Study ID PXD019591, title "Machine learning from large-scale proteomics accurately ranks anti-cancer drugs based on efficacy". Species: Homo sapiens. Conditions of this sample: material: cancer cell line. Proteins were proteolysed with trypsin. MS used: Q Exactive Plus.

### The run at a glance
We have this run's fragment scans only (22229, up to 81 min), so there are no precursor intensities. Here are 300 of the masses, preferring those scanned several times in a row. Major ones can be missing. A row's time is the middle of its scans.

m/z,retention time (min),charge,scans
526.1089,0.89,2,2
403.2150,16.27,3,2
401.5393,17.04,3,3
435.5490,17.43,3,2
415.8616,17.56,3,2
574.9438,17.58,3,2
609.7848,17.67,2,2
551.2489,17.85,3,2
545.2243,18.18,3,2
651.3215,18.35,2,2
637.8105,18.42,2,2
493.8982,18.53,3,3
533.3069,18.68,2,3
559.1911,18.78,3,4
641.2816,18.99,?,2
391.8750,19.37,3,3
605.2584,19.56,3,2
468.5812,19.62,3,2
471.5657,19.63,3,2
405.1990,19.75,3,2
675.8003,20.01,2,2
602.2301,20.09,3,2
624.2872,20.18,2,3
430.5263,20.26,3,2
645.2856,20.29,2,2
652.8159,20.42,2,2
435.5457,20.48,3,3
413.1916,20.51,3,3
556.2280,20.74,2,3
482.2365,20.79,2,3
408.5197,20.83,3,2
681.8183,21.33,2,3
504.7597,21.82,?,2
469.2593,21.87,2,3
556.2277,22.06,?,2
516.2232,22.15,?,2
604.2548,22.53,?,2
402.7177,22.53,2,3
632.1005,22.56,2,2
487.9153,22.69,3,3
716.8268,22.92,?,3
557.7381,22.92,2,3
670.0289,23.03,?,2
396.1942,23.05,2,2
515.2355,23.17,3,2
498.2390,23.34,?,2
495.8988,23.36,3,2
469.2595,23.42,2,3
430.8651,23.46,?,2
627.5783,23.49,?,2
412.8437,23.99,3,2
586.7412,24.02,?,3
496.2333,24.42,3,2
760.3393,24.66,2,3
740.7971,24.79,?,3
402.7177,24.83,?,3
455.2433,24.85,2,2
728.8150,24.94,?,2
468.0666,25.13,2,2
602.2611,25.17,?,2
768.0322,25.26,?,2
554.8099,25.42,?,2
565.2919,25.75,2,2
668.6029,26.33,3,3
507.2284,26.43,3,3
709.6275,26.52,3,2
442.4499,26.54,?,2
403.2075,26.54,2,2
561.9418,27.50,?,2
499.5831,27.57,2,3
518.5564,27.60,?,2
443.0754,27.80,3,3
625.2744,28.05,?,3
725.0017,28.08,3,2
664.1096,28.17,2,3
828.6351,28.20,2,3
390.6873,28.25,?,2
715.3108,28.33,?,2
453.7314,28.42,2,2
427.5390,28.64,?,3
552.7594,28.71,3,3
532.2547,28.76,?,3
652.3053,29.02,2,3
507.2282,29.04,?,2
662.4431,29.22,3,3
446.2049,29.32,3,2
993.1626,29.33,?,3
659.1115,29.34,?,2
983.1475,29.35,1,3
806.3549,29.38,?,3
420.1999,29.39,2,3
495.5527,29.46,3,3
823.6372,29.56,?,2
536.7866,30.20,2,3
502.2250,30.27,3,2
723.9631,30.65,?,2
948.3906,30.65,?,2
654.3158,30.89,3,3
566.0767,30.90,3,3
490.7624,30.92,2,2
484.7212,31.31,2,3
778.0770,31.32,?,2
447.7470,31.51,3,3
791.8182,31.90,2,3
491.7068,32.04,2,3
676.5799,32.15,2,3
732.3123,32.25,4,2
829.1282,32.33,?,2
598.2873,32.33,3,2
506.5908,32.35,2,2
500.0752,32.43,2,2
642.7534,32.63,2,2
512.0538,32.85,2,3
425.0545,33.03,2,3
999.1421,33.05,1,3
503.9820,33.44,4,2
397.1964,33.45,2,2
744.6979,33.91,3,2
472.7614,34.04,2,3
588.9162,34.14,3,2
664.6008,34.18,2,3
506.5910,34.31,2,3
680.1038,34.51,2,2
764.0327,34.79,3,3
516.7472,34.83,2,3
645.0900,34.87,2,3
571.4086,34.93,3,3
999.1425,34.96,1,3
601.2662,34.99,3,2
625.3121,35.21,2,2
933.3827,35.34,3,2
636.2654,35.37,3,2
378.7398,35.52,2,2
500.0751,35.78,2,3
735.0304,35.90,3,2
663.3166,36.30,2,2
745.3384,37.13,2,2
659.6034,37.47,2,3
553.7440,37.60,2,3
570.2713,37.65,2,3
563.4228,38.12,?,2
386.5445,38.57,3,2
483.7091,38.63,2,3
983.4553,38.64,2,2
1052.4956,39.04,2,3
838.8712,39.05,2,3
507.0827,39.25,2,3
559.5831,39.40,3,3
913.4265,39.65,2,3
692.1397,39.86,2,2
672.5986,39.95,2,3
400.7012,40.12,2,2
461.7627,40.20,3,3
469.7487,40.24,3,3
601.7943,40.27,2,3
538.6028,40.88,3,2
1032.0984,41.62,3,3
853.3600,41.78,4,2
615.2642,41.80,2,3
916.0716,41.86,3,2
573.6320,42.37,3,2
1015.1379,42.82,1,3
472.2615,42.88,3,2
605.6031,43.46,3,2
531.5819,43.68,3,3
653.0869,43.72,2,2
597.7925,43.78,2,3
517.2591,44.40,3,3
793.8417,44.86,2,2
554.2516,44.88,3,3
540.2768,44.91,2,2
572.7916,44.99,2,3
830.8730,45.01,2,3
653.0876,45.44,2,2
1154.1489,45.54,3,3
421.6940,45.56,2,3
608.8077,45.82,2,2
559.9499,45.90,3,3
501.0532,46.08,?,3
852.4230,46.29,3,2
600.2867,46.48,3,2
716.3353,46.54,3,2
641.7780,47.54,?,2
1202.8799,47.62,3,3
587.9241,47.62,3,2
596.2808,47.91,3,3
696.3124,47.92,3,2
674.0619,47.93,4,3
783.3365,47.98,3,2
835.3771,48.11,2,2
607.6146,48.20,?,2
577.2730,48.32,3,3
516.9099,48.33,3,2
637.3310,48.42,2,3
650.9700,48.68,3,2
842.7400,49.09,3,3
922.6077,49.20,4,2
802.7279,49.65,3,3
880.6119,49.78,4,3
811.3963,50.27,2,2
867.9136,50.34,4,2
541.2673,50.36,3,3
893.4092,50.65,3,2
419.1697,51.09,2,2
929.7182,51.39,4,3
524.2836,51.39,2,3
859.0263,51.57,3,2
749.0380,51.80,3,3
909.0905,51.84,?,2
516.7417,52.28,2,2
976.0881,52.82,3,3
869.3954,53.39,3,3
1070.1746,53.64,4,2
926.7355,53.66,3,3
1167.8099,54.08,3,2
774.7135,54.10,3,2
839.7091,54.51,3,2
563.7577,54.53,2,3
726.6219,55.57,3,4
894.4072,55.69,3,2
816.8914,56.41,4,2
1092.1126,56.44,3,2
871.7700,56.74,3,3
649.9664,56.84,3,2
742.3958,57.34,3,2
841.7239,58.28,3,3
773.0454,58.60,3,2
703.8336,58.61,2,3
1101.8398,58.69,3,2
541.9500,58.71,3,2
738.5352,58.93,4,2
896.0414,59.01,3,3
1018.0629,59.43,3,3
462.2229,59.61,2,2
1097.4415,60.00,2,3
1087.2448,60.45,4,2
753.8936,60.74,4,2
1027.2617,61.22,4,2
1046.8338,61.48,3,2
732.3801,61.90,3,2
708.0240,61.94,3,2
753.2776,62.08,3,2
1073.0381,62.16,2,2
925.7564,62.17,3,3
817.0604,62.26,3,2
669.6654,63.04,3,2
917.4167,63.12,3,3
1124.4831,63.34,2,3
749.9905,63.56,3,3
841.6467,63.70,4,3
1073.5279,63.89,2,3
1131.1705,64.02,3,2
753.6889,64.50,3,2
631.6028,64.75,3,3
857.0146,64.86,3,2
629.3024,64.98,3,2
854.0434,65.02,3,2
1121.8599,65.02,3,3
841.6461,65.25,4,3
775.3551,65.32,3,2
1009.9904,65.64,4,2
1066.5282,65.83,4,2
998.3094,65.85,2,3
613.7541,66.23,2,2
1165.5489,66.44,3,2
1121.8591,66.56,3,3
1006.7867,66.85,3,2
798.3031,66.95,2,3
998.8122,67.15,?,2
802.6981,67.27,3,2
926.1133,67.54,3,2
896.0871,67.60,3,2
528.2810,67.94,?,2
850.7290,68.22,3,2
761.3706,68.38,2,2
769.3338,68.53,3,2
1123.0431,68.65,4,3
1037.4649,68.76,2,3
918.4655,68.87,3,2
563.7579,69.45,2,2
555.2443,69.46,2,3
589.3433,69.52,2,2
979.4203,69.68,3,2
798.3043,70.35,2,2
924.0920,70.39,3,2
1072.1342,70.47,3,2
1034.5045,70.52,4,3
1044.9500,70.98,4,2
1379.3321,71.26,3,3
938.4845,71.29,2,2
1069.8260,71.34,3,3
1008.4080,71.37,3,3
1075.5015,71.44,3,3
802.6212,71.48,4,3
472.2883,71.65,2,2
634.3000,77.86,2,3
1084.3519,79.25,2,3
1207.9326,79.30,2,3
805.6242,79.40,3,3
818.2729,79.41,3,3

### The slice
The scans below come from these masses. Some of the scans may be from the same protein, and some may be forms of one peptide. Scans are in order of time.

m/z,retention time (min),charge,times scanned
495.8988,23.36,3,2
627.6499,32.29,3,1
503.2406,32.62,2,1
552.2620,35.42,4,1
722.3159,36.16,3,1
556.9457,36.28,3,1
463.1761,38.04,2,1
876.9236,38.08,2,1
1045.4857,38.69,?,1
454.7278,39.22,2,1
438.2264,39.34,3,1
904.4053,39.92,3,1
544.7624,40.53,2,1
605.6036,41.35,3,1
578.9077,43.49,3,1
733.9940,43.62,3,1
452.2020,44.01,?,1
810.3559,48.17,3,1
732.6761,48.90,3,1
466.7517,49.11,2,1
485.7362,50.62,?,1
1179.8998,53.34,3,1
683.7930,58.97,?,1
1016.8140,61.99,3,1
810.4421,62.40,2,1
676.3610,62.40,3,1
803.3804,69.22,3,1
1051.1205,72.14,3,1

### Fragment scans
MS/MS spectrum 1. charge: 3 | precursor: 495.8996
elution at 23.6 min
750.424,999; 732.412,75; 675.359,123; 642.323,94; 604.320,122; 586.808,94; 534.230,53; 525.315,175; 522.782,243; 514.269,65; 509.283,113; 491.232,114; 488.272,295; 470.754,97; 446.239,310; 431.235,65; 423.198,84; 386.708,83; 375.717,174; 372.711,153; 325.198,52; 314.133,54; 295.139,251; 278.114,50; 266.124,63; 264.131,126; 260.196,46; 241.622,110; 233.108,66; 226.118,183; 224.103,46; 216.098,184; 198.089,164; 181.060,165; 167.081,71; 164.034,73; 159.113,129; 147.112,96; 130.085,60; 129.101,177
Peaks accounted for:
750.424: y6
488.272: y8 2+
522.782: y9-H3PO4 2+
216.098: b2
226.118: PQ internal
129.101: y1-H2O
525.315: y4
375.717: y6 2+
198.089: b2-H2O
604.320: PQHQL internal
491.232: QPQH internal
147.112: y1
586.808: y11-H3PO4 2+
431.235: y7-NH3 2+
266.124: QH internal
130.085: y1-NH3
260.196: y2
Match: SQGAS[+79.9663]PQPQHQLK
Confidence: 0.99
Alternative assignments: none in contention

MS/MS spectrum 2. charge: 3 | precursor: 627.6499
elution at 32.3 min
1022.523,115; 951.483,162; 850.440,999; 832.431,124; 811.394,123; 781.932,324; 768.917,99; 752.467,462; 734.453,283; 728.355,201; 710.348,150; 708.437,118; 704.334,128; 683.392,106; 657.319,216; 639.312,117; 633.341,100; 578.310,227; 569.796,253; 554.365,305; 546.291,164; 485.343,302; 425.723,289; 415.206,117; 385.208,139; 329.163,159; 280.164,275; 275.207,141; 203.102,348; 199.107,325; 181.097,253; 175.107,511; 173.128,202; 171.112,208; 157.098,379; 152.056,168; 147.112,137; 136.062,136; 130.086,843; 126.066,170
Peaks accounted for:
850.440: y7
130.086: y1-NH3
175.107: a2
752.467: y7-H3PO4
203.102: b2
199.107: TP internal
554.365: y5-H3PO4
485.343: y4
425.723: y7 2+
181.097: TP-H2O internal
171.112: TP-CO internal
951.483: y8
275.207: y2
385.208: PTVS internal
147.112: y1
704.334: PTS[+79.9663]PIK internal
832.431: y7-H2O
639.312: y12-NH3 2+
1022.523: y9
Match: TTPTVSSGQATPTS[+79.9663]PIKK
Confidence: 0.90
Alternative assignments: none in contention

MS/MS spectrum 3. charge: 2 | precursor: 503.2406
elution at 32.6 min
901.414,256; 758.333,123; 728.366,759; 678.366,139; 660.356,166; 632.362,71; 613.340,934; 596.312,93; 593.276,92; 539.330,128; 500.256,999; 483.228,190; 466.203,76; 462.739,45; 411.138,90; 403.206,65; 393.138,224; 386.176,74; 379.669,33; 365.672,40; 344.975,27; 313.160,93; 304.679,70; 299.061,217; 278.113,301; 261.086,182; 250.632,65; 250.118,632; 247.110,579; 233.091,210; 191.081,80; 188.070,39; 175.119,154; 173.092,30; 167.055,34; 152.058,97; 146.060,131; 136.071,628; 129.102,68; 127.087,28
Peaks accounted for:
500.256: y4
613.340: y5
728.366: y6
250.118: a2
278.113: b2
393.138: b3
483.228: y4-NH3
261.086: b2-NH3
175.119: y1
596.312: y5-NH3
386.176: y3-NH3
403.206: y3
250.632: y4 2+
Match: NYDLPNNR
Confidence: 0.99
Alternative assignments: none in contention

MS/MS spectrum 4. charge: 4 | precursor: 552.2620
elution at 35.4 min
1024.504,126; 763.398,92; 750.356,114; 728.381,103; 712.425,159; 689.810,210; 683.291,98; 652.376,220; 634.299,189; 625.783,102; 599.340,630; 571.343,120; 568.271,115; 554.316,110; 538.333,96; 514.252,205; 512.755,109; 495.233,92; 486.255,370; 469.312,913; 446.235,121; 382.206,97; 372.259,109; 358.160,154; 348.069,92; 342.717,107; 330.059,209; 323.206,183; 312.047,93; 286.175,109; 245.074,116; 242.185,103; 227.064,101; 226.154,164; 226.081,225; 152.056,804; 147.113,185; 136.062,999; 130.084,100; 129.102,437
Peaks accounted for:
469.312: y4
599.340: b5
129.102: y1-H2O
486.255: b4
652.376: y6-H3PO4
634.299: y11-H3PO4 2+
147.113: y1
323.206: PPK internal
226.154: PK internal
712.425: b6
358.160: EDI internal
1024.504: y9-H3PO4
571.343: a5
750.356: y6
512.755: y9-H3PO4 2+
372.259: y3
242.185: b2
683.291: y11 2+
538.333: y5-H3PO4
495.233: y8-H2O 2+
Match: LKEDILENEDEQNS[+79.9663]PPKK
Confidence: 0.99
Alternative assignments: none in contention

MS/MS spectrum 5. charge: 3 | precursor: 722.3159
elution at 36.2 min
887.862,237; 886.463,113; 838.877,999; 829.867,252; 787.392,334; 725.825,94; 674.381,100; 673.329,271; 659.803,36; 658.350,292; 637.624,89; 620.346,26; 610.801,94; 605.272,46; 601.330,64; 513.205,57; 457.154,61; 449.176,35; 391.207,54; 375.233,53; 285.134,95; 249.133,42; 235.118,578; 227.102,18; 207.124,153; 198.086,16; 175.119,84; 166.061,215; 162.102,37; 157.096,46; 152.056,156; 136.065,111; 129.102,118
Peaks accounted for:
838.877: y15-H3PO4 2+
235.118: PH internal
787.392: y7
658.350: y6
887.862: y15 2+
207.124: PH-CO internal
129.102: a2
886.463: y8
610.801: y11-H3PO4 2+
725.825: y13-H3PO4 2+
175.119: y1
601.330: y5
457.154: PEDD internal
391.207: b4
375.233: y3
157.096: b2
227.102: PE internal
Match: GVPHPEDDHS[+79.9663]QVEGPESLR
Confidence: 0.99
Alternative assignments: none in contention

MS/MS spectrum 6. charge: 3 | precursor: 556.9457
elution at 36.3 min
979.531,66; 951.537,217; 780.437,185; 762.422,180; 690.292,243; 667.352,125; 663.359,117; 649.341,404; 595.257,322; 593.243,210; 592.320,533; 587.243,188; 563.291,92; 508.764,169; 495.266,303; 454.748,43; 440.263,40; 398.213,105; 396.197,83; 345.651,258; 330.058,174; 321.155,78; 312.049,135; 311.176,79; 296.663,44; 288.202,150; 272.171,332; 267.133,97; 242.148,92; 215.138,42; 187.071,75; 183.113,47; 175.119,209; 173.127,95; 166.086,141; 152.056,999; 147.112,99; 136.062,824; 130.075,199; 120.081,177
Peaks accounted for:
592.320: y6-H3PO4
649.341: b7-H2O
272.171: y2
495.266: y5-H3PO4
345.651: y6 2+
690.292: y6
951.537: a10
593.243: y5
175.119: y1
780.437: b8
762.422: b8-H2O
667.352: b7
663.359: y7-H3PO4
398.213: y4-H3PO4
242.148: LQ internal
396.197: b4-H2O
979.531: b10
296.663: y6-H3PO4 2+
454.748: b9 2+
Match: EAGRPGVLQAPPGS[+79.9663]PR
Confidence: 0.99
Alternative assignments: none in contention

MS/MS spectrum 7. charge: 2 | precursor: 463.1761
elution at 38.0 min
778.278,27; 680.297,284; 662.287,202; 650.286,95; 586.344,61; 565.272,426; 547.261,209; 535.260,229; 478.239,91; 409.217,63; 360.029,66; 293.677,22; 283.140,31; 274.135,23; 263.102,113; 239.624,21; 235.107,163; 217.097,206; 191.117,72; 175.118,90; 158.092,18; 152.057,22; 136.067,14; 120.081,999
Peaks accounted for:
120.081: Imm-F
565.272: y5-H3PO4
680.297: y6-H3PO4
235.107: a2
263.102: b2
478.239: y4-H3PO4
175.118: y1
409.217: y3
283.140: y5-H3PO4 2+
778.278: y6
239.624: y4-H3PO4 2+
158.092: y1-NH3
Match: FDSS[+79.9663]FSR
Confidence: 0.95
Alternative assignments: none in contention

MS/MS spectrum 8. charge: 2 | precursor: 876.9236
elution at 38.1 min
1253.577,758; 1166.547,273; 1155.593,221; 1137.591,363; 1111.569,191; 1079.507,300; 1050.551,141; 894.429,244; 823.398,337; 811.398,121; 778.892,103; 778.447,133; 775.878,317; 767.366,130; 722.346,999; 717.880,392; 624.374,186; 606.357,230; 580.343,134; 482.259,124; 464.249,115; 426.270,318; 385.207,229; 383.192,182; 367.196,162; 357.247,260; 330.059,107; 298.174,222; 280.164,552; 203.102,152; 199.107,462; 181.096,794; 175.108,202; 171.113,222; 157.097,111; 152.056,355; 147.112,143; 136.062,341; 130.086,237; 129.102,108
Relative to scan 2, the neutral mass is about 128.10 Da lighter. Recurring here: that scan's b2 and y1. Moved by the same mass: that scan's y4 to 357.247 (y3 here), y7 to 722.346 (y6 here), y8 to 823.398 (y7 here), y9 to 894.429 (y8 here).
Peaks accounted for:
722.346: y6
181.096: TP-H2O internal
1253.577: y12
280.164: PTV-H2O internal
199.107: TP internal
823.398: y7
426.270: y4-H3PO4
775.878: y15 2+
1079.507: y10
1166.547: y11
357.247: y3
894.429: y8
130.086: y1-NH3
385.207: PTVS internal
171.113: TP-CO internal
298.174: PTV internal
1155.593: y12-H3PO4
175.108: a2
624.374: y6-H3PO4
383.192: b4-H2O
203.102: b2
147.112: y1
767.366: y15-NH3 2+
482.259: b5-H2O
129.102: y1-H2O
Match: TTPTVSSGQATPTS[+79.9663]PIK
Confidence: 0.98
Alternative assignments: none in contention

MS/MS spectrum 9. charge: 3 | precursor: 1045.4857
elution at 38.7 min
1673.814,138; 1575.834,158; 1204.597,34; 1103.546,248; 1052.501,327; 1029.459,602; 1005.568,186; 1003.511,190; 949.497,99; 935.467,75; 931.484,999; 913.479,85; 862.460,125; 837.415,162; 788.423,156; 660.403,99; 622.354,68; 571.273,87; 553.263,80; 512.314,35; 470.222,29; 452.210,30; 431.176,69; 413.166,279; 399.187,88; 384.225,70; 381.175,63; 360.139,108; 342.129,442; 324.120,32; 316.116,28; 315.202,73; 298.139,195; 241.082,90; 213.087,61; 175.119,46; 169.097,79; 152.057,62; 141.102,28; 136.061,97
Peaks accounted for: nothing assigned
Match: no reliable match

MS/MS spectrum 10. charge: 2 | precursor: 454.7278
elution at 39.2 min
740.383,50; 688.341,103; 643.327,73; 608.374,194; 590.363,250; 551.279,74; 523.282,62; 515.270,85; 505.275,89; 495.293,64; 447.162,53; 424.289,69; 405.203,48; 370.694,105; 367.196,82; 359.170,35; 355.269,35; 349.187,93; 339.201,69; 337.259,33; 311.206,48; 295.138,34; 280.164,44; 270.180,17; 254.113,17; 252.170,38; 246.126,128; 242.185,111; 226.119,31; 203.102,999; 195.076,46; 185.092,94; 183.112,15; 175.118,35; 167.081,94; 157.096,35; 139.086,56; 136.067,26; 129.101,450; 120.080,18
Peaks accounted for: nothing assigned
Match: no confident match

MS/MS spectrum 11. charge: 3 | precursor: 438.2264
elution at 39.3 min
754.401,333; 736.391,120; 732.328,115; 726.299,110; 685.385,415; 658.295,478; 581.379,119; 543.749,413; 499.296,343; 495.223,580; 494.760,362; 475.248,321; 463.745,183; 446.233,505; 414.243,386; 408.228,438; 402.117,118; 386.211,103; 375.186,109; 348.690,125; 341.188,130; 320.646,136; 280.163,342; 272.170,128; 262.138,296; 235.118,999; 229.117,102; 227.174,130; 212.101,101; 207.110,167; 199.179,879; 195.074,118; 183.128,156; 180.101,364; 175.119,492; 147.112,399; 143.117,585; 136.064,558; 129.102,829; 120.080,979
Peaks accounted for:
199.179: a2
129.102: y1-H2O
495.223: y8 2+
446.233: y8-H3PO4 2+
685.385: y6
543.749: y9 2+
147.112: y1
494.760: y9-H3PO4 2+
754.401: y7-H3PO4
475.248: y4
262.138: y2
227.174: b2
402.117: PHS[+79.9663] internal
Match: ILPHS[+79.9663]PINVDK
Confidence: 0.99
Alternative assignments: none in contention

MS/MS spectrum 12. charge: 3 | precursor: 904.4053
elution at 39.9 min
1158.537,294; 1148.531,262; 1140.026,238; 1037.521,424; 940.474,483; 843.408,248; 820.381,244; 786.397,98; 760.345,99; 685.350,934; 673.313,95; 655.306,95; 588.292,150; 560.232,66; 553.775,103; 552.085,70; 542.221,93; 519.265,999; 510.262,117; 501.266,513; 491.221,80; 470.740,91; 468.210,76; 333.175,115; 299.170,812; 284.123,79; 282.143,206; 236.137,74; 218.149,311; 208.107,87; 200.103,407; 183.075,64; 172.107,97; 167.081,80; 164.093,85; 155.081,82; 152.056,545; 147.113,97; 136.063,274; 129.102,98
Peaks accounted for:
519.265: y11 2+
685.350: y7
299.170: b3
501.266: y5
940.474: y10
1037.521: y11
200.103: b2
218.149: y2
282.143: b3-NH3
588.292: y6
510.262: y11-H2O 2+
333.175: y3
553.775: y12-H3PO4 2+
786.397: y8
129.102: y1-H2O
172.107: a2
147.113: y1
470.740: y10 2+
155.081: PG internal
284.123: PAD internal
468.210: PSPAD internal
183.075: b2-NH3
Match: QAVPSGSSGSLSTSSSSS[+79.9663]PPGTPSPADAK
Confidence: 0.25
Alternative assignments: QAVPSGS[+79.9663]SGSLSTSSSSSPPGTPSPADAK (0.10); QAVPSGSS[+79.9663]GSLSTSSSSSPPGTPSPADAK (0.10); QAVPSGSSGS[+79.9663]LSTSSSSSPPGTPSPADAK (0.10); other (0.45)
The fragments leave the site open.

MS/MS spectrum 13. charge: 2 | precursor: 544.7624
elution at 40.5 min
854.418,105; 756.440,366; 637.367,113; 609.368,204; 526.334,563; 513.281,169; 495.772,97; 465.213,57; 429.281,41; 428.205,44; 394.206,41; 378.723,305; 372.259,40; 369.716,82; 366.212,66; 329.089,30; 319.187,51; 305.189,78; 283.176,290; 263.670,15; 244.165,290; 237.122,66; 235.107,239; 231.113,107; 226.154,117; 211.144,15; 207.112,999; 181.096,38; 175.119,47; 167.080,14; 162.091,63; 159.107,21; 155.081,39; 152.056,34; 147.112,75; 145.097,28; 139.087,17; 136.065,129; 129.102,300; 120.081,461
Peaks accounted for:
207.112: a2
526.334: y5
120.081: Imm-F
756.440: y7-H3PO4
378.723: y7-H3PO4 2+
129.102: y1-H2O
283.176: PGK internal
244.165: y2
235.107: b2
609.368: y6-H3PO4
226.154: y2-H2O
854.418: y7
495.772: parent-H3PO4 2+
305.189: y6-H3PO4 2+
147.112: y1
465.213: b4-H3PO4
429.281: y4
372.259: y3
155.081: PG internal
329.089: FT[+79.9663] internal
263.670: y5 2+
Match: SFFT[+79.9663]PGKPK
Confidence: 0.99
Alternative assignments: none in contention

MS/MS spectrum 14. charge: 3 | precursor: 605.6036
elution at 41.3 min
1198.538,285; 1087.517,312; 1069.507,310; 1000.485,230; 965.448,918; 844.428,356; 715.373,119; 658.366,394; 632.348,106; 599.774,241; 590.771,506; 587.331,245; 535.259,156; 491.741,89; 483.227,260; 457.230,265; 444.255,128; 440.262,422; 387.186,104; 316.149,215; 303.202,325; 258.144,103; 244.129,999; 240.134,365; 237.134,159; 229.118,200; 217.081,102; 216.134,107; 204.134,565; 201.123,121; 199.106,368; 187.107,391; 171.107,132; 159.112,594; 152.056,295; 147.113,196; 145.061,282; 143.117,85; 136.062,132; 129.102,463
Peaks accounted for:
244.129: b3
204.134: y2
129.102: y1-H2O
440.262: y4
658.366: y6
187.107: y2-NH3
240.134: VAS-H2O internal
844.428: y8
303.202: y3
1087.517: y11-H3PO4
145.061: b2
457.230: y9-H3PO4 2+
587.331: y5
1000.485: y10-H3PO4
316.149: SVE internal
229.118: VE internal
147.113: y1
237.134: HV internal
201.123: VE-CO internal
216.134: a3
387.186: ASVE internal
258.144: VAS internal
217.081: ES internal
Match: SGVASVESSS[+79.9663]GEAFHVGK
Confidence: 0.85
Alternative assignments: SGVASVESS[+79.9663]SGEAFHVGK (0.05)
The fragments leave the site open.

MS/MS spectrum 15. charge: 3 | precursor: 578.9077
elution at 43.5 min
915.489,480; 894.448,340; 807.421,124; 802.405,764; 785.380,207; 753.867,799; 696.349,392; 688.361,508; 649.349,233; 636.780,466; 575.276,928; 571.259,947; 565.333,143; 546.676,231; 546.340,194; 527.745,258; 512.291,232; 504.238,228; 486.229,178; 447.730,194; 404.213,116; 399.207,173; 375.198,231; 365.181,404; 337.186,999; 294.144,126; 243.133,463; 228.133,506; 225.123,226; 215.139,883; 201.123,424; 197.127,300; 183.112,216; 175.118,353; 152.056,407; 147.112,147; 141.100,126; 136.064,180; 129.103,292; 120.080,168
Peaks accounted for:
571.259: y10 2+
636.780: y11 2+
365.181: b4-H3PO4
175.118: y1
894.448: y8
197.127: a2
527.745: y9 2+
649.349: y5
512.291: y4
225.123: b2
447.730: y8 2+
399.207: y3
294.144: b3-H3PO4
807.421: y7
404.213: y7 2+
Match: [-17.0265]-QLS[+79.9663]AMSC[+57.0215]SSAHLHSR
Confidence: 0.99
Alternative assignments: none in contention

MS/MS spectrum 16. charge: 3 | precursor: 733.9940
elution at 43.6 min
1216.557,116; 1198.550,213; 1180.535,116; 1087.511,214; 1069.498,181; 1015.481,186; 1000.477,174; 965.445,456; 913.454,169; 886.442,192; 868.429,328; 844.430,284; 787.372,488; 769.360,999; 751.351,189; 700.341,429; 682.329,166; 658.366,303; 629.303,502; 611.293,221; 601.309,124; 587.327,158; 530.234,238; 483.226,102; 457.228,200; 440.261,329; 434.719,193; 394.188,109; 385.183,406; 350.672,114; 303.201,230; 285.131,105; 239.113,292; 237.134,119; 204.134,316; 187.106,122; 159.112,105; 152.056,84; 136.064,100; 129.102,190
Against scan 14, this peptide measures about 385.17 Da heavier. Recurring here: that scan's y2, y3, y4, y5, y6 and y8. Shifted by that mass: that scan's b2 to 530.234 (b5 here), b3 to 629.303 (b6 here).
Peaks accounted for:
769.360: b8-H2O
629.303: b6
787.372: b8
700.341: b7
385.183: b8-H2O 2+
440.261: y4
868.429: b9-H2O
204.134: y2
658.366: y6
239.113: b2
844.430: y8
530.234: b5
303.201: y3
611.293: b6-H2O
1087.511: y11-H3PO4
457.228: y9-H3PO4 2+
434.719: b9-H2O 2+
886.442: b9
129.102: y1-H2O
1015.481: b10
1000.477: y10-H3PO4
913.454: y9-H3PO4
682.329: b7-H2O
587.327: y5
601.309: a6
187.106: y2-NH3
237.134: HV internal
1216.557: y12-H3PO4
350.672: b7 2+
394.188: b8 2+
Match: HTFSGVASVESSS[+79.9663]GEAFHVGK
Confidence: 0.95
Alternative assignments: none in contention

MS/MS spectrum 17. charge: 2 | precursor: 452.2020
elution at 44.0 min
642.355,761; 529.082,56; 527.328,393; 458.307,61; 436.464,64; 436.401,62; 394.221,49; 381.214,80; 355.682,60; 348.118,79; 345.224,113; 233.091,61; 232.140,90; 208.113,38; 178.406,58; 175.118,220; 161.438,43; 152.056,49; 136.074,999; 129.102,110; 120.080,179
Peaks accounted for:
136.074: Imm-Y
642.355: y6-H3PO4
527.328: y5-H3PO4
175.118: y1
345.224: y3
232.140: y2
348.118: b3-H3PO4
458.307: y4
Match: YDS[+79.9663]LLGR
Confidence: 0.98
Alternative assignments: none in contention

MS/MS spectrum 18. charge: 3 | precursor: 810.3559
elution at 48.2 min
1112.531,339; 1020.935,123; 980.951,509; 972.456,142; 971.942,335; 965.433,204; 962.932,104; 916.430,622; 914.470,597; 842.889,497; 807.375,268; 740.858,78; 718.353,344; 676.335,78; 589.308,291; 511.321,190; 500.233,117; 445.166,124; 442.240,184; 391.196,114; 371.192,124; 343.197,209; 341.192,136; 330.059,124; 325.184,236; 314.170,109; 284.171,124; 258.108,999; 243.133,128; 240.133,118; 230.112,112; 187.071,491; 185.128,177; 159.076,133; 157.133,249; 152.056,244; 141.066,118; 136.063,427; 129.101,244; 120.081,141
Peaks accounted for:
258.108: b3
916.430: y16-H3PO4 2+
914.470: y8
980.951: y17-H3PO4 2+
842.889: y15-H3PO4 2+
187.071: b2
1112.531: y10-H3PO4
589.308: y5
807.375: b15-H3PO4 2+
157.133: AL-CO internal
129.101: y1-H2O
343.197: a4
442.240: y4
185.128: AL internal
120.081: Imm-F
341.192: y3
159.076: a2
243.133: LE internal
284.171: y2
371.192: b4
1020.935: y17-H2O 2+
500.233: b5
230.112: a3
314.170: ALE internal
Match: ADALEFADEEKES[+79.9663]PVEFTGHK
Confidence: 0.99
Alternative assignments: none in contention

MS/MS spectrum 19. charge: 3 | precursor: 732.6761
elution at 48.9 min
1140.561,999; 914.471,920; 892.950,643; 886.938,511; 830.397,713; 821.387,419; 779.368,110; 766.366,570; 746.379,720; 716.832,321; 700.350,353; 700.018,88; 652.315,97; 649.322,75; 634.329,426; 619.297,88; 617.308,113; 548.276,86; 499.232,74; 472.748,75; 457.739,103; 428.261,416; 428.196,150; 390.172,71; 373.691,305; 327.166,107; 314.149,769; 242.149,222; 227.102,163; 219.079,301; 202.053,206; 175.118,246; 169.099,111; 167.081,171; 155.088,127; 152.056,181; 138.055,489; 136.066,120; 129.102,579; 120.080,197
Peaks accounted for:
1140.561: y12
914.471: y10
314.149: b3-H3PO4
746.379: y8
830.397: b9-H3PO4
892.950: y19 2+
700.350: y14 2+
373.691: y8 2+
175.118: y1
120.080: Imm-F
167.081: b2-H3PO4
227.102: PE internal
428.196: b5-H3PO4
457.739: y10 2+
700.018: parent-H3PO4 3+
548.276: y6
649.322: y7
Match: S[+79.9663]PFGGLGTMKPEPAPTSAGASR
Confidence: 0.99
Alternative assignments: none in contention

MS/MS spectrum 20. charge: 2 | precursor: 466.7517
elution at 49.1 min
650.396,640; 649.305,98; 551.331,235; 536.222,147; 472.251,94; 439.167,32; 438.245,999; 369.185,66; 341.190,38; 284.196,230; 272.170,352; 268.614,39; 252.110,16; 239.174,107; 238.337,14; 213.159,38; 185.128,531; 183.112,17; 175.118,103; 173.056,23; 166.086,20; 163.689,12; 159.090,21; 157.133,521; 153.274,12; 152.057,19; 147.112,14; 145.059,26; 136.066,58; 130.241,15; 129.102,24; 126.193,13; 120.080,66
Peaks accounted for:
438.245: y4-H3PO4
650.396: y6-H3PO4
185.128: b2
157.133: a2
272.170: y2
551.331: y5-H3PO4
284.196: b3
536.222: y4
175.118: y1
649.305: y5
268.614: y4 2+
341.190: y3-H3PO4
213.159: LV internal
439.167: y3
Match: ALVLPS[+79.9663]PR
Confidence: 0.99
Alternative assignments: none in contention

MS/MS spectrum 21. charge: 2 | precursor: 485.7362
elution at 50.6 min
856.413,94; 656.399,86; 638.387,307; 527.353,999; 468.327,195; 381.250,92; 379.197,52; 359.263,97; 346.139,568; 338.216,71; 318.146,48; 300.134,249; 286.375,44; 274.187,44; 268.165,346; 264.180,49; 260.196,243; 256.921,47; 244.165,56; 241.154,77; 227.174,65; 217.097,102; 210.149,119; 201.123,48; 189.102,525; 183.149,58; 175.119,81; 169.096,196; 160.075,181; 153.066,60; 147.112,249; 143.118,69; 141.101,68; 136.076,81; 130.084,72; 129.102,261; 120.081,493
Peaks accounted for:
527.353: y5
346.139: b3-H3PO4
120.081: Imm-F
268.165: PAV internal
638.387: y6-H2O
129.102: y1-H2O
147.112: y1
260.196: y2
169.096: PA internal
217.097: b2-H3PO4
359.263: y3
381.250: PAVL internal
656.399: y6
130.084: y1-NH3
141.101: PA-CO internal
264.180: y5 2+
Match: S[+79.9663]FEPAVLK
Confidence: 0.99
Alternative assignments: none in contention

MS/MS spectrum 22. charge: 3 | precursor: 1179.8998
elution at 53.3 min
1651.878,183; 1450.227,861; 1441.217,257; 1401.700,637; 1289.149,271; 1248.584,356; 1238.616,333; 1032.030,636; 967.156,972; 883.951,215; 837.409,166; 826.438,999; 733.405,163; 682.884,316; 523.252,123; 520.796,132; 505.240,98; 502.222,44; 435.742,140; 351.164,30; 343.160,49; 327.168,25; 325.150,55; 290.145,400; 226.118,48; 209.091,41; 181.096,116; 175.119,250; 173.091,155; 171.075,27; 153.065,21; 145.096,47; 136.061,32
Peaks accounted for:
826.438: y15 2+
1032.030: y19 2+
290.145: y2
1238.616: y24 2+
682.884: y12 2+
1441.217: y28-H3PO4 2+
175.119: y1
883.951: y16 2+
1651.878: y15
733.405: y13 2+
173.091: b2
435.742: y7 2+
520.796: y9 2+
343.160: b4-H2O
226.118: PQ internal
145.096: a2
502.222: y4
Match: TASTPTPPQT[+79.9663]GGGLEPQAN[+0.9840]GETPQVAVIVRPDDR
Confidence: 0.90
Alternative assignments: none in contention

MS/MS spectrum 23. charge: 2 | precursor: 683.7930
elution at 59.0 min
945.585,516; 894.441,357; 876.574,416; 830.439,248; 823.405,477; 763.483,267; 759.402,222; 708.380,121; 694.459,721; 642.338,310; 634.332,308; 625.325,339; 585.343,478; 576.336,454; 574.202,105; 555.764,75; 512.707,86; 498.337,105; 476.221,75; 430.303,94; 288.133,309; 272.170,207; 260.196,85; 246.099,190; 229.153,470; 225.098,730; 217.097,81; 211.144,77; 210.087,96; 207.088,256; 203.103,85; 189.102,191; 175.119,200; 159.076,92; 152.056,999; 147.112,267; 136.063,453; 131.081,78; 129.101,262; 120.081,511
Peaks accounted for:
120.081: Imm-F
823.405: y7
894.441: y8
147.112: y1
129.101: y1-H2O
830.439: y8-CH4SO
759.402: y7-CH4SO
708.380: y6
430.303: y4
159.076: b2
260.196: y2
131.081: a2
555.764: y10-H3PO4 2+
Match: ASS[+79.9663]FADMM[+15.9949]GILK
Confidence: 0.55
Alternative assignments: ASS[+79.9663]FADM[+15.9949]MGILK (0.40); AS[+79.9663]SFADM[+15.9949]MGILK (0.05)
The fragments leave the site open.

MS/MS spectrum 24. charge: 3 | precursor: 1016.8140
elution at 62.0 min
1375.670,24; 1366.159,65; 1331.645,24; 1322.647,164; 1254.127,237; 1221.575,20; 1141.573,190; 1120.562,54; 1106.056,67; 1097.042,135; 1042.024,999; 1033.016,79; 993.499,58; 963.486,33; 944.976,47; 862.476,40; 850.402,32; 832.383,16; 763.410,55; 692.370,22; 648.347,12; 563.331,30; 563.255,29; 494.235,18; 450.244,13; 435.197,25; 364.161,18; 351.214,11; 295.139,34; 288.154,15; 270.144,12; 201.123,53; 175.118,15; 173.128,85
Peaks accounted for:
1042.024: y18 2+
1254.127: y22 2+
1141.573: y20 2+
1097.042: y19-H2O 2+
173.128: a2
1033.016: y18-H2O 2+
1106.056: y19 2+
993.499: y17 2+
763.410: y6
1120.562: y9
201.123: b2
944.976: y16 2+
862.476: y7
563.331: y4
1375.670: y25-H3PO4 2+
692.370: y5
288.154: b3
175.118: y1
450.244: y3
270.144: b3-H2O
648.347: PPRPAE internal
351.214: PPR internal
Match: SLSSS[+79.9663]PQAQPPRPAELSDEEVAELFQR
Confidence: 0.80
Alternative assignments: SLSS[+79.9663]SPQAQPPRPAELSDEEVAELFQR (0.15)
The fragments leave the site open.

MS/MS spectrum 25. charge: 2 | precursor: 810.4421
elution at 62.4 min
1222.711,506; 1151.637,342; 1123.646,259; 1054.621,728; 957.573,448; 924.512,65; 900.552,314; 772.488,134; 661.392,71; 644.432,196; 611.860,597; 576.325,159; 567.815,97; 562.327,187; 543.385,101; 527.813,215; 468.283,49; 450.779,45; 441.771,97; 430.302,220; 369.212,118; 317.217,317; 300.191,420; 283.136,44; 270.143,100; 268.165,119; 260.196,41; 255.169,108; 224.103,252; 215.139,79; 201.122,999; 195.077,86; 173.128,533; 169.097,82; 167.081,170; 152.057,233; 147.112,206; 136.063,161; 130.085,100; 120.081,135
Peaks accounted for:
201.122: b2
1054.621: y10
611.860: y12-H3PO4 2+
173.128: a2
1222.711: y12-H3PO4
957.573: y9
300.191: b3
317.217: y3
900.552: y8
1123.646: y11-H3PO4
430.302: y4
527.813: y10 2+
147.112: y1
644.432: y6
562.327: y11-H3PO4 2+
772.488: y7
543.385: y5
130.085: y1-NH3
441.771: y8-H2O 2+
215.139: TL internal
661.392: y13-H3PO4 2+
468.283: b5-H3PO4
450.779: y8 2+
260.196: y2
Match: SLVVS[+79.9663]PGQQTLLGLK
Confidence: 0.99
Alternative assignments: none in contention

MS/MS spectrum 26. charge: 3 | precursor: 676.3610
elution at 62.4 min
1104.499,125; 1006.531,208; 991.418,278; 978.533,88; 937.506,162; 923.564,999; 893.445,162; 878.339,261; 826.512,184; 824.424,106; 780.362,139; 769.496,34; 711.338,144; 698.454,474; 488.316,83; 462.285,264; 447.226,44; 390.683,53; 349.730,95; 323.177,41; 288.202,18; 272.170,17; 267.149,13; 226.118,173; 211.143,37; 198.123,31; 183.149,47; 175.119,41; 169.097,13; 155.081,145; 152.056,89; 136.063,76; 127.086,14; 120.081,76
Peaks accounted for:
923.564: y9
698.454: y6
991.418: b9
462.285: y9 2+
878.339: b8
1006.531: b10-H3PO4
826.512: y8
226.118: PGA internal
893.445: b9-H3PO4
155.081: PG internal
780.362: b8-H3PO4
1104.499: b10
349.730: y6 2+
488.316: y4
390.683: b8-H3PO4 2+
183.149: LP-CO internal
447.226: b9-H3PO4 2+
175.119: y1
211.143: LP internal
769.496: y7
288.202: y2
127.086: PG-CO internal
169.097: AP internal
Match: S[+79.9663]PRPTGSDLLPGAPILSLR
Confidence: 0.85
Alternative assignments: SPRPTGS[+79.9663]DLLPGAPILSLR (0.05); SPRPT[+79.9663]GSDLLPGAPILSLR (0.05)
The fragments leave the site open.

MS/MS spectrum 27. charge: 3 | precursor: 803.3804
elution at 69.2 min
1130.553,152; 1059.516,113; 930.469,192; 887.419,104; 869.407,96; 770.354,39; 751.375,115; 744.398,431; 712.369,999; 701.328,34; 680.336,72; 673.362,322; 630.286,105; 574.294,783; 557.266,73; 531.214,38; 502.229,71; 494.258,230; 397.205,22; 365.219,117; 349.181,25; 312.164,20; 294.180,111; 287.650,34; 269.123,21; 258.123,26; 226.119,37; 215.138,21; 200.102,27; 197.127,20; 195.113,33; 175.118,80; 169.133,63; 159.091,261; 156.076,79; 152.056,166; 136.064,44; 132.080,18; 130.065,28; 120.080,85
Peaks accounted for:
712.369: y13 2+
574.294: y5
744.398: y7
673.362: y6
159.091: Imm-W
494.258: PPVAE internal
930.469: y8
1130.553: y10
365.219: PPVA internal
1059.516: y9
294.180: VPP internal
630.286: b6-H3PO4
887.419: b9-H3PO4
120.080: Imm-F
175.118: y1
557.266: y5-NH3
680.336: PPVAEW internal
169.133: VP-CO internal
531.214: b5-H3PO4
226.119: PQ internal
287.650: y5 2+
701.328: b7-H3PO4
195.113: PP internal
200.102: b2
258.123: WA internal
349.181: y3
397.205: PVAE internal
269.123: b3-H3PO4
197.127: VP internal
Match: AQS[+79.9663]FDVASVPPVAEWAVPQSSR
Confidence: 0.80
Alternative assignments: AQSFDVAS[+79.9663]VPPVAEWAVPQSSR (0.20)
The fragments leave the site open.

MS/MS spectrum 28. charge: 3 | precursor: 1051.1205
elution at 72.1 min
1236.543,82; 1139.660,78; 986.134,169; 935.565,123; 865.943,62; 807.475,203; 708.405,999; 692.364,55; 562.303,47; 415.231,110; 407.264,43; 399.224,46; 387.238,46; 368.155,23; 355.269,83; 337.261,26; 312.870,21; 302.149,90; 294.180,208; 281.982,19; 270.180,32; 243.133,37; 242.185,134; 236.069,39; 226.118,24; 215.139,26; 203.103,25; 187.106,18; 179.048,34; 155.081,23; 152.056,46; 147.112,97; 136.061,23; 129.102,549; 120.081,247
Peaks accounted for:
708.405: y6
129.102: y1-H2O
120.081: Imm-F
294.180: y2
807.475: y7
242.185: b2
935.565: y8
415.231: PGFL internal
147.112: y1
302.149: PGF internal
355.269: b3
1139.660: y10
865.943: y15 2+
692.364: y12 2+
562.303: PGFLF internal
407.264: y3
243.133: LE internal
215.139: LE-CO internal
337.261: b3-H2O
155.081: PG internal
Match: LKLEDDS[+79.9663]EES[+79.9663]DAEFDEGFKVPGFLFK
Confidence: 0.90
Alternative assignments: none in contention

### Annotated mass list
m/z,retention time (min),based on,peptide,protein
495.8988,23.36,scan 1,SQGAS[+79.9663]PQPQHQLK,CUX1
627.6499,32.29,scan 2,TTPTVSSGQATPTS[+79.9663]PIKK,PPP1R12A
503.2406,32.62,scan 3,NYDLPNNR,EIF4A3
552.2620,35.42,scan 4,LKEDILENEDEQNS[+79.9663]PPKK,PDS5B
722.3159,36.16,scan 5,GVPHPEDDHS[+79.9663]QVEGPESLR,PDXDC1
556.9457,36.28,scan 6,EAGRPGVLQAPPGS[+79.9663]PR,TNRC18
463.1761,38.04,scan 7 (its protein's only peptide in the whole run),FDSS[+79.9663]FSR,ZNF22 (rests on one peptide)
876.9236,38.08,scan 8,TTPTVSSGQATPTS[+79.9663]PIK,PPP1R12A
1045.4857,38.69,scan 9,unknown,-
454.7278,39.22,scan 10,unknown,-
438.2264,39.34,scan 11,ILPHS[+79.9663]PINVDK,HERC2 (or a close relative)
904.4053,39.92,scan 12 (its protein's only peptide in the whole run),QAVPSGSSGSLSTSSSSS[+79.9663]PPGTPSPADAK (only a guess),"CEBPB, if the peptide is right (rests on one peptide)"
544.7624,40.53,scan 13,SFFT[+79.9663]PGKPK,PDS5B
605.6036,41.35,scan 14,SGVASVESSS[+79.9663]GEAFHVGK (site uncertain),"AHSG of Bos taurus, a contaminant"
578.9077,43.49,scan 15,[-17.0265]-QLS[+79.9663]AMSC[+57.0215]SSAHLHSR,MTMR3
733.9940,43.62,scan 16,HTFSGVASVESSS[+79.9663]GEAFHVGK,"AHSG of Bos taurus, a contaminant"
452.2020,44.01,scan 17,YDS[+79.9663]LLGR,PPP1R12A
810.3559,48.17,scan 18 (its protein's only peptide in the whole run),ADALEFADEEKES[+79.9663]PVEFTGHK,NOL9 (rests on one peptide)
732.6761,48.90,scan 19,S[+79.9663]PFGGLGTMKPEPAPTSAGASR,TNRC18
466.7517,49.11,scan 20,ALVLPS[+79.9663]PR,LIG1
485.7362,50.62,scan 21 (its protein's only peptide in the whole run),S[+79.9663]FEPAVLK,FTO (rests on one peptide)
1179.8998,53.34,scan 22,TASTPTPPQT[+79.9663]GGGLEPQAN[+0.9840]GETPQVAVIVRPDDR,EIF4G1
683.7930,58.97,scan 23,ASS[+79.9663]FADMM[+15.9949]GILK (site uncertain),MTFR1L
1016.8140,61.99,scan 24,SLSSS[+79.9663]PQAQPPRPAELSDEEVAELFQR (site uncertain),GRIPAP1
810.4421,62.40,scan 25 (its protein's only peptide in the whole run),SLVVS[+79.9663]PGQQTLLGLK,TMEM209 (rests on one peptide)
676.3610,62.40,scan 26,S[+79.9663]PRPTGSDLLPGAPILSLR (site uncertain),STK11IP
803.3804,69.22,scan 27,AQS[+79.9663]FDVASVPPVAEWAVPQSSR (site uncertain),ITSN1
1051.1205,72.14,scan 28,LKLEDDS[+79.9663]EES[+79.9663]DAEFDEGFKVPGFLFK,ERCC6

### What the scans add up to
- Scans 2, 8 and 17: 3 peptides of Protein phosphatase 1 regulatory subunit 12A (PPP1R12A, O14974). These scans cover residues 396-413 and 901-907 of its 1030 residues.
- Scans 4 and 13: 2 peptides of Sister chromatid cohesion protein PDS5 homolog B (PDS5B, Q9NTI5). These scans cover residues 1118-1126 and 1270-1287 of its 1447 residues.
- Scans 6 and 19: 2 peptides of Trinucleotide repeat-containing gene 18 protein (TNRC18, O15417). These scans cover residues 403-418 and 611-632 of its 2968 residues.
- Scans 14 and 16: 2 peptides of Alpha-2-HS-glycoprotein (AHSG, P12763, Bos taurus), a common contaminant. These scans cover residues 313-333 of its 359 residues.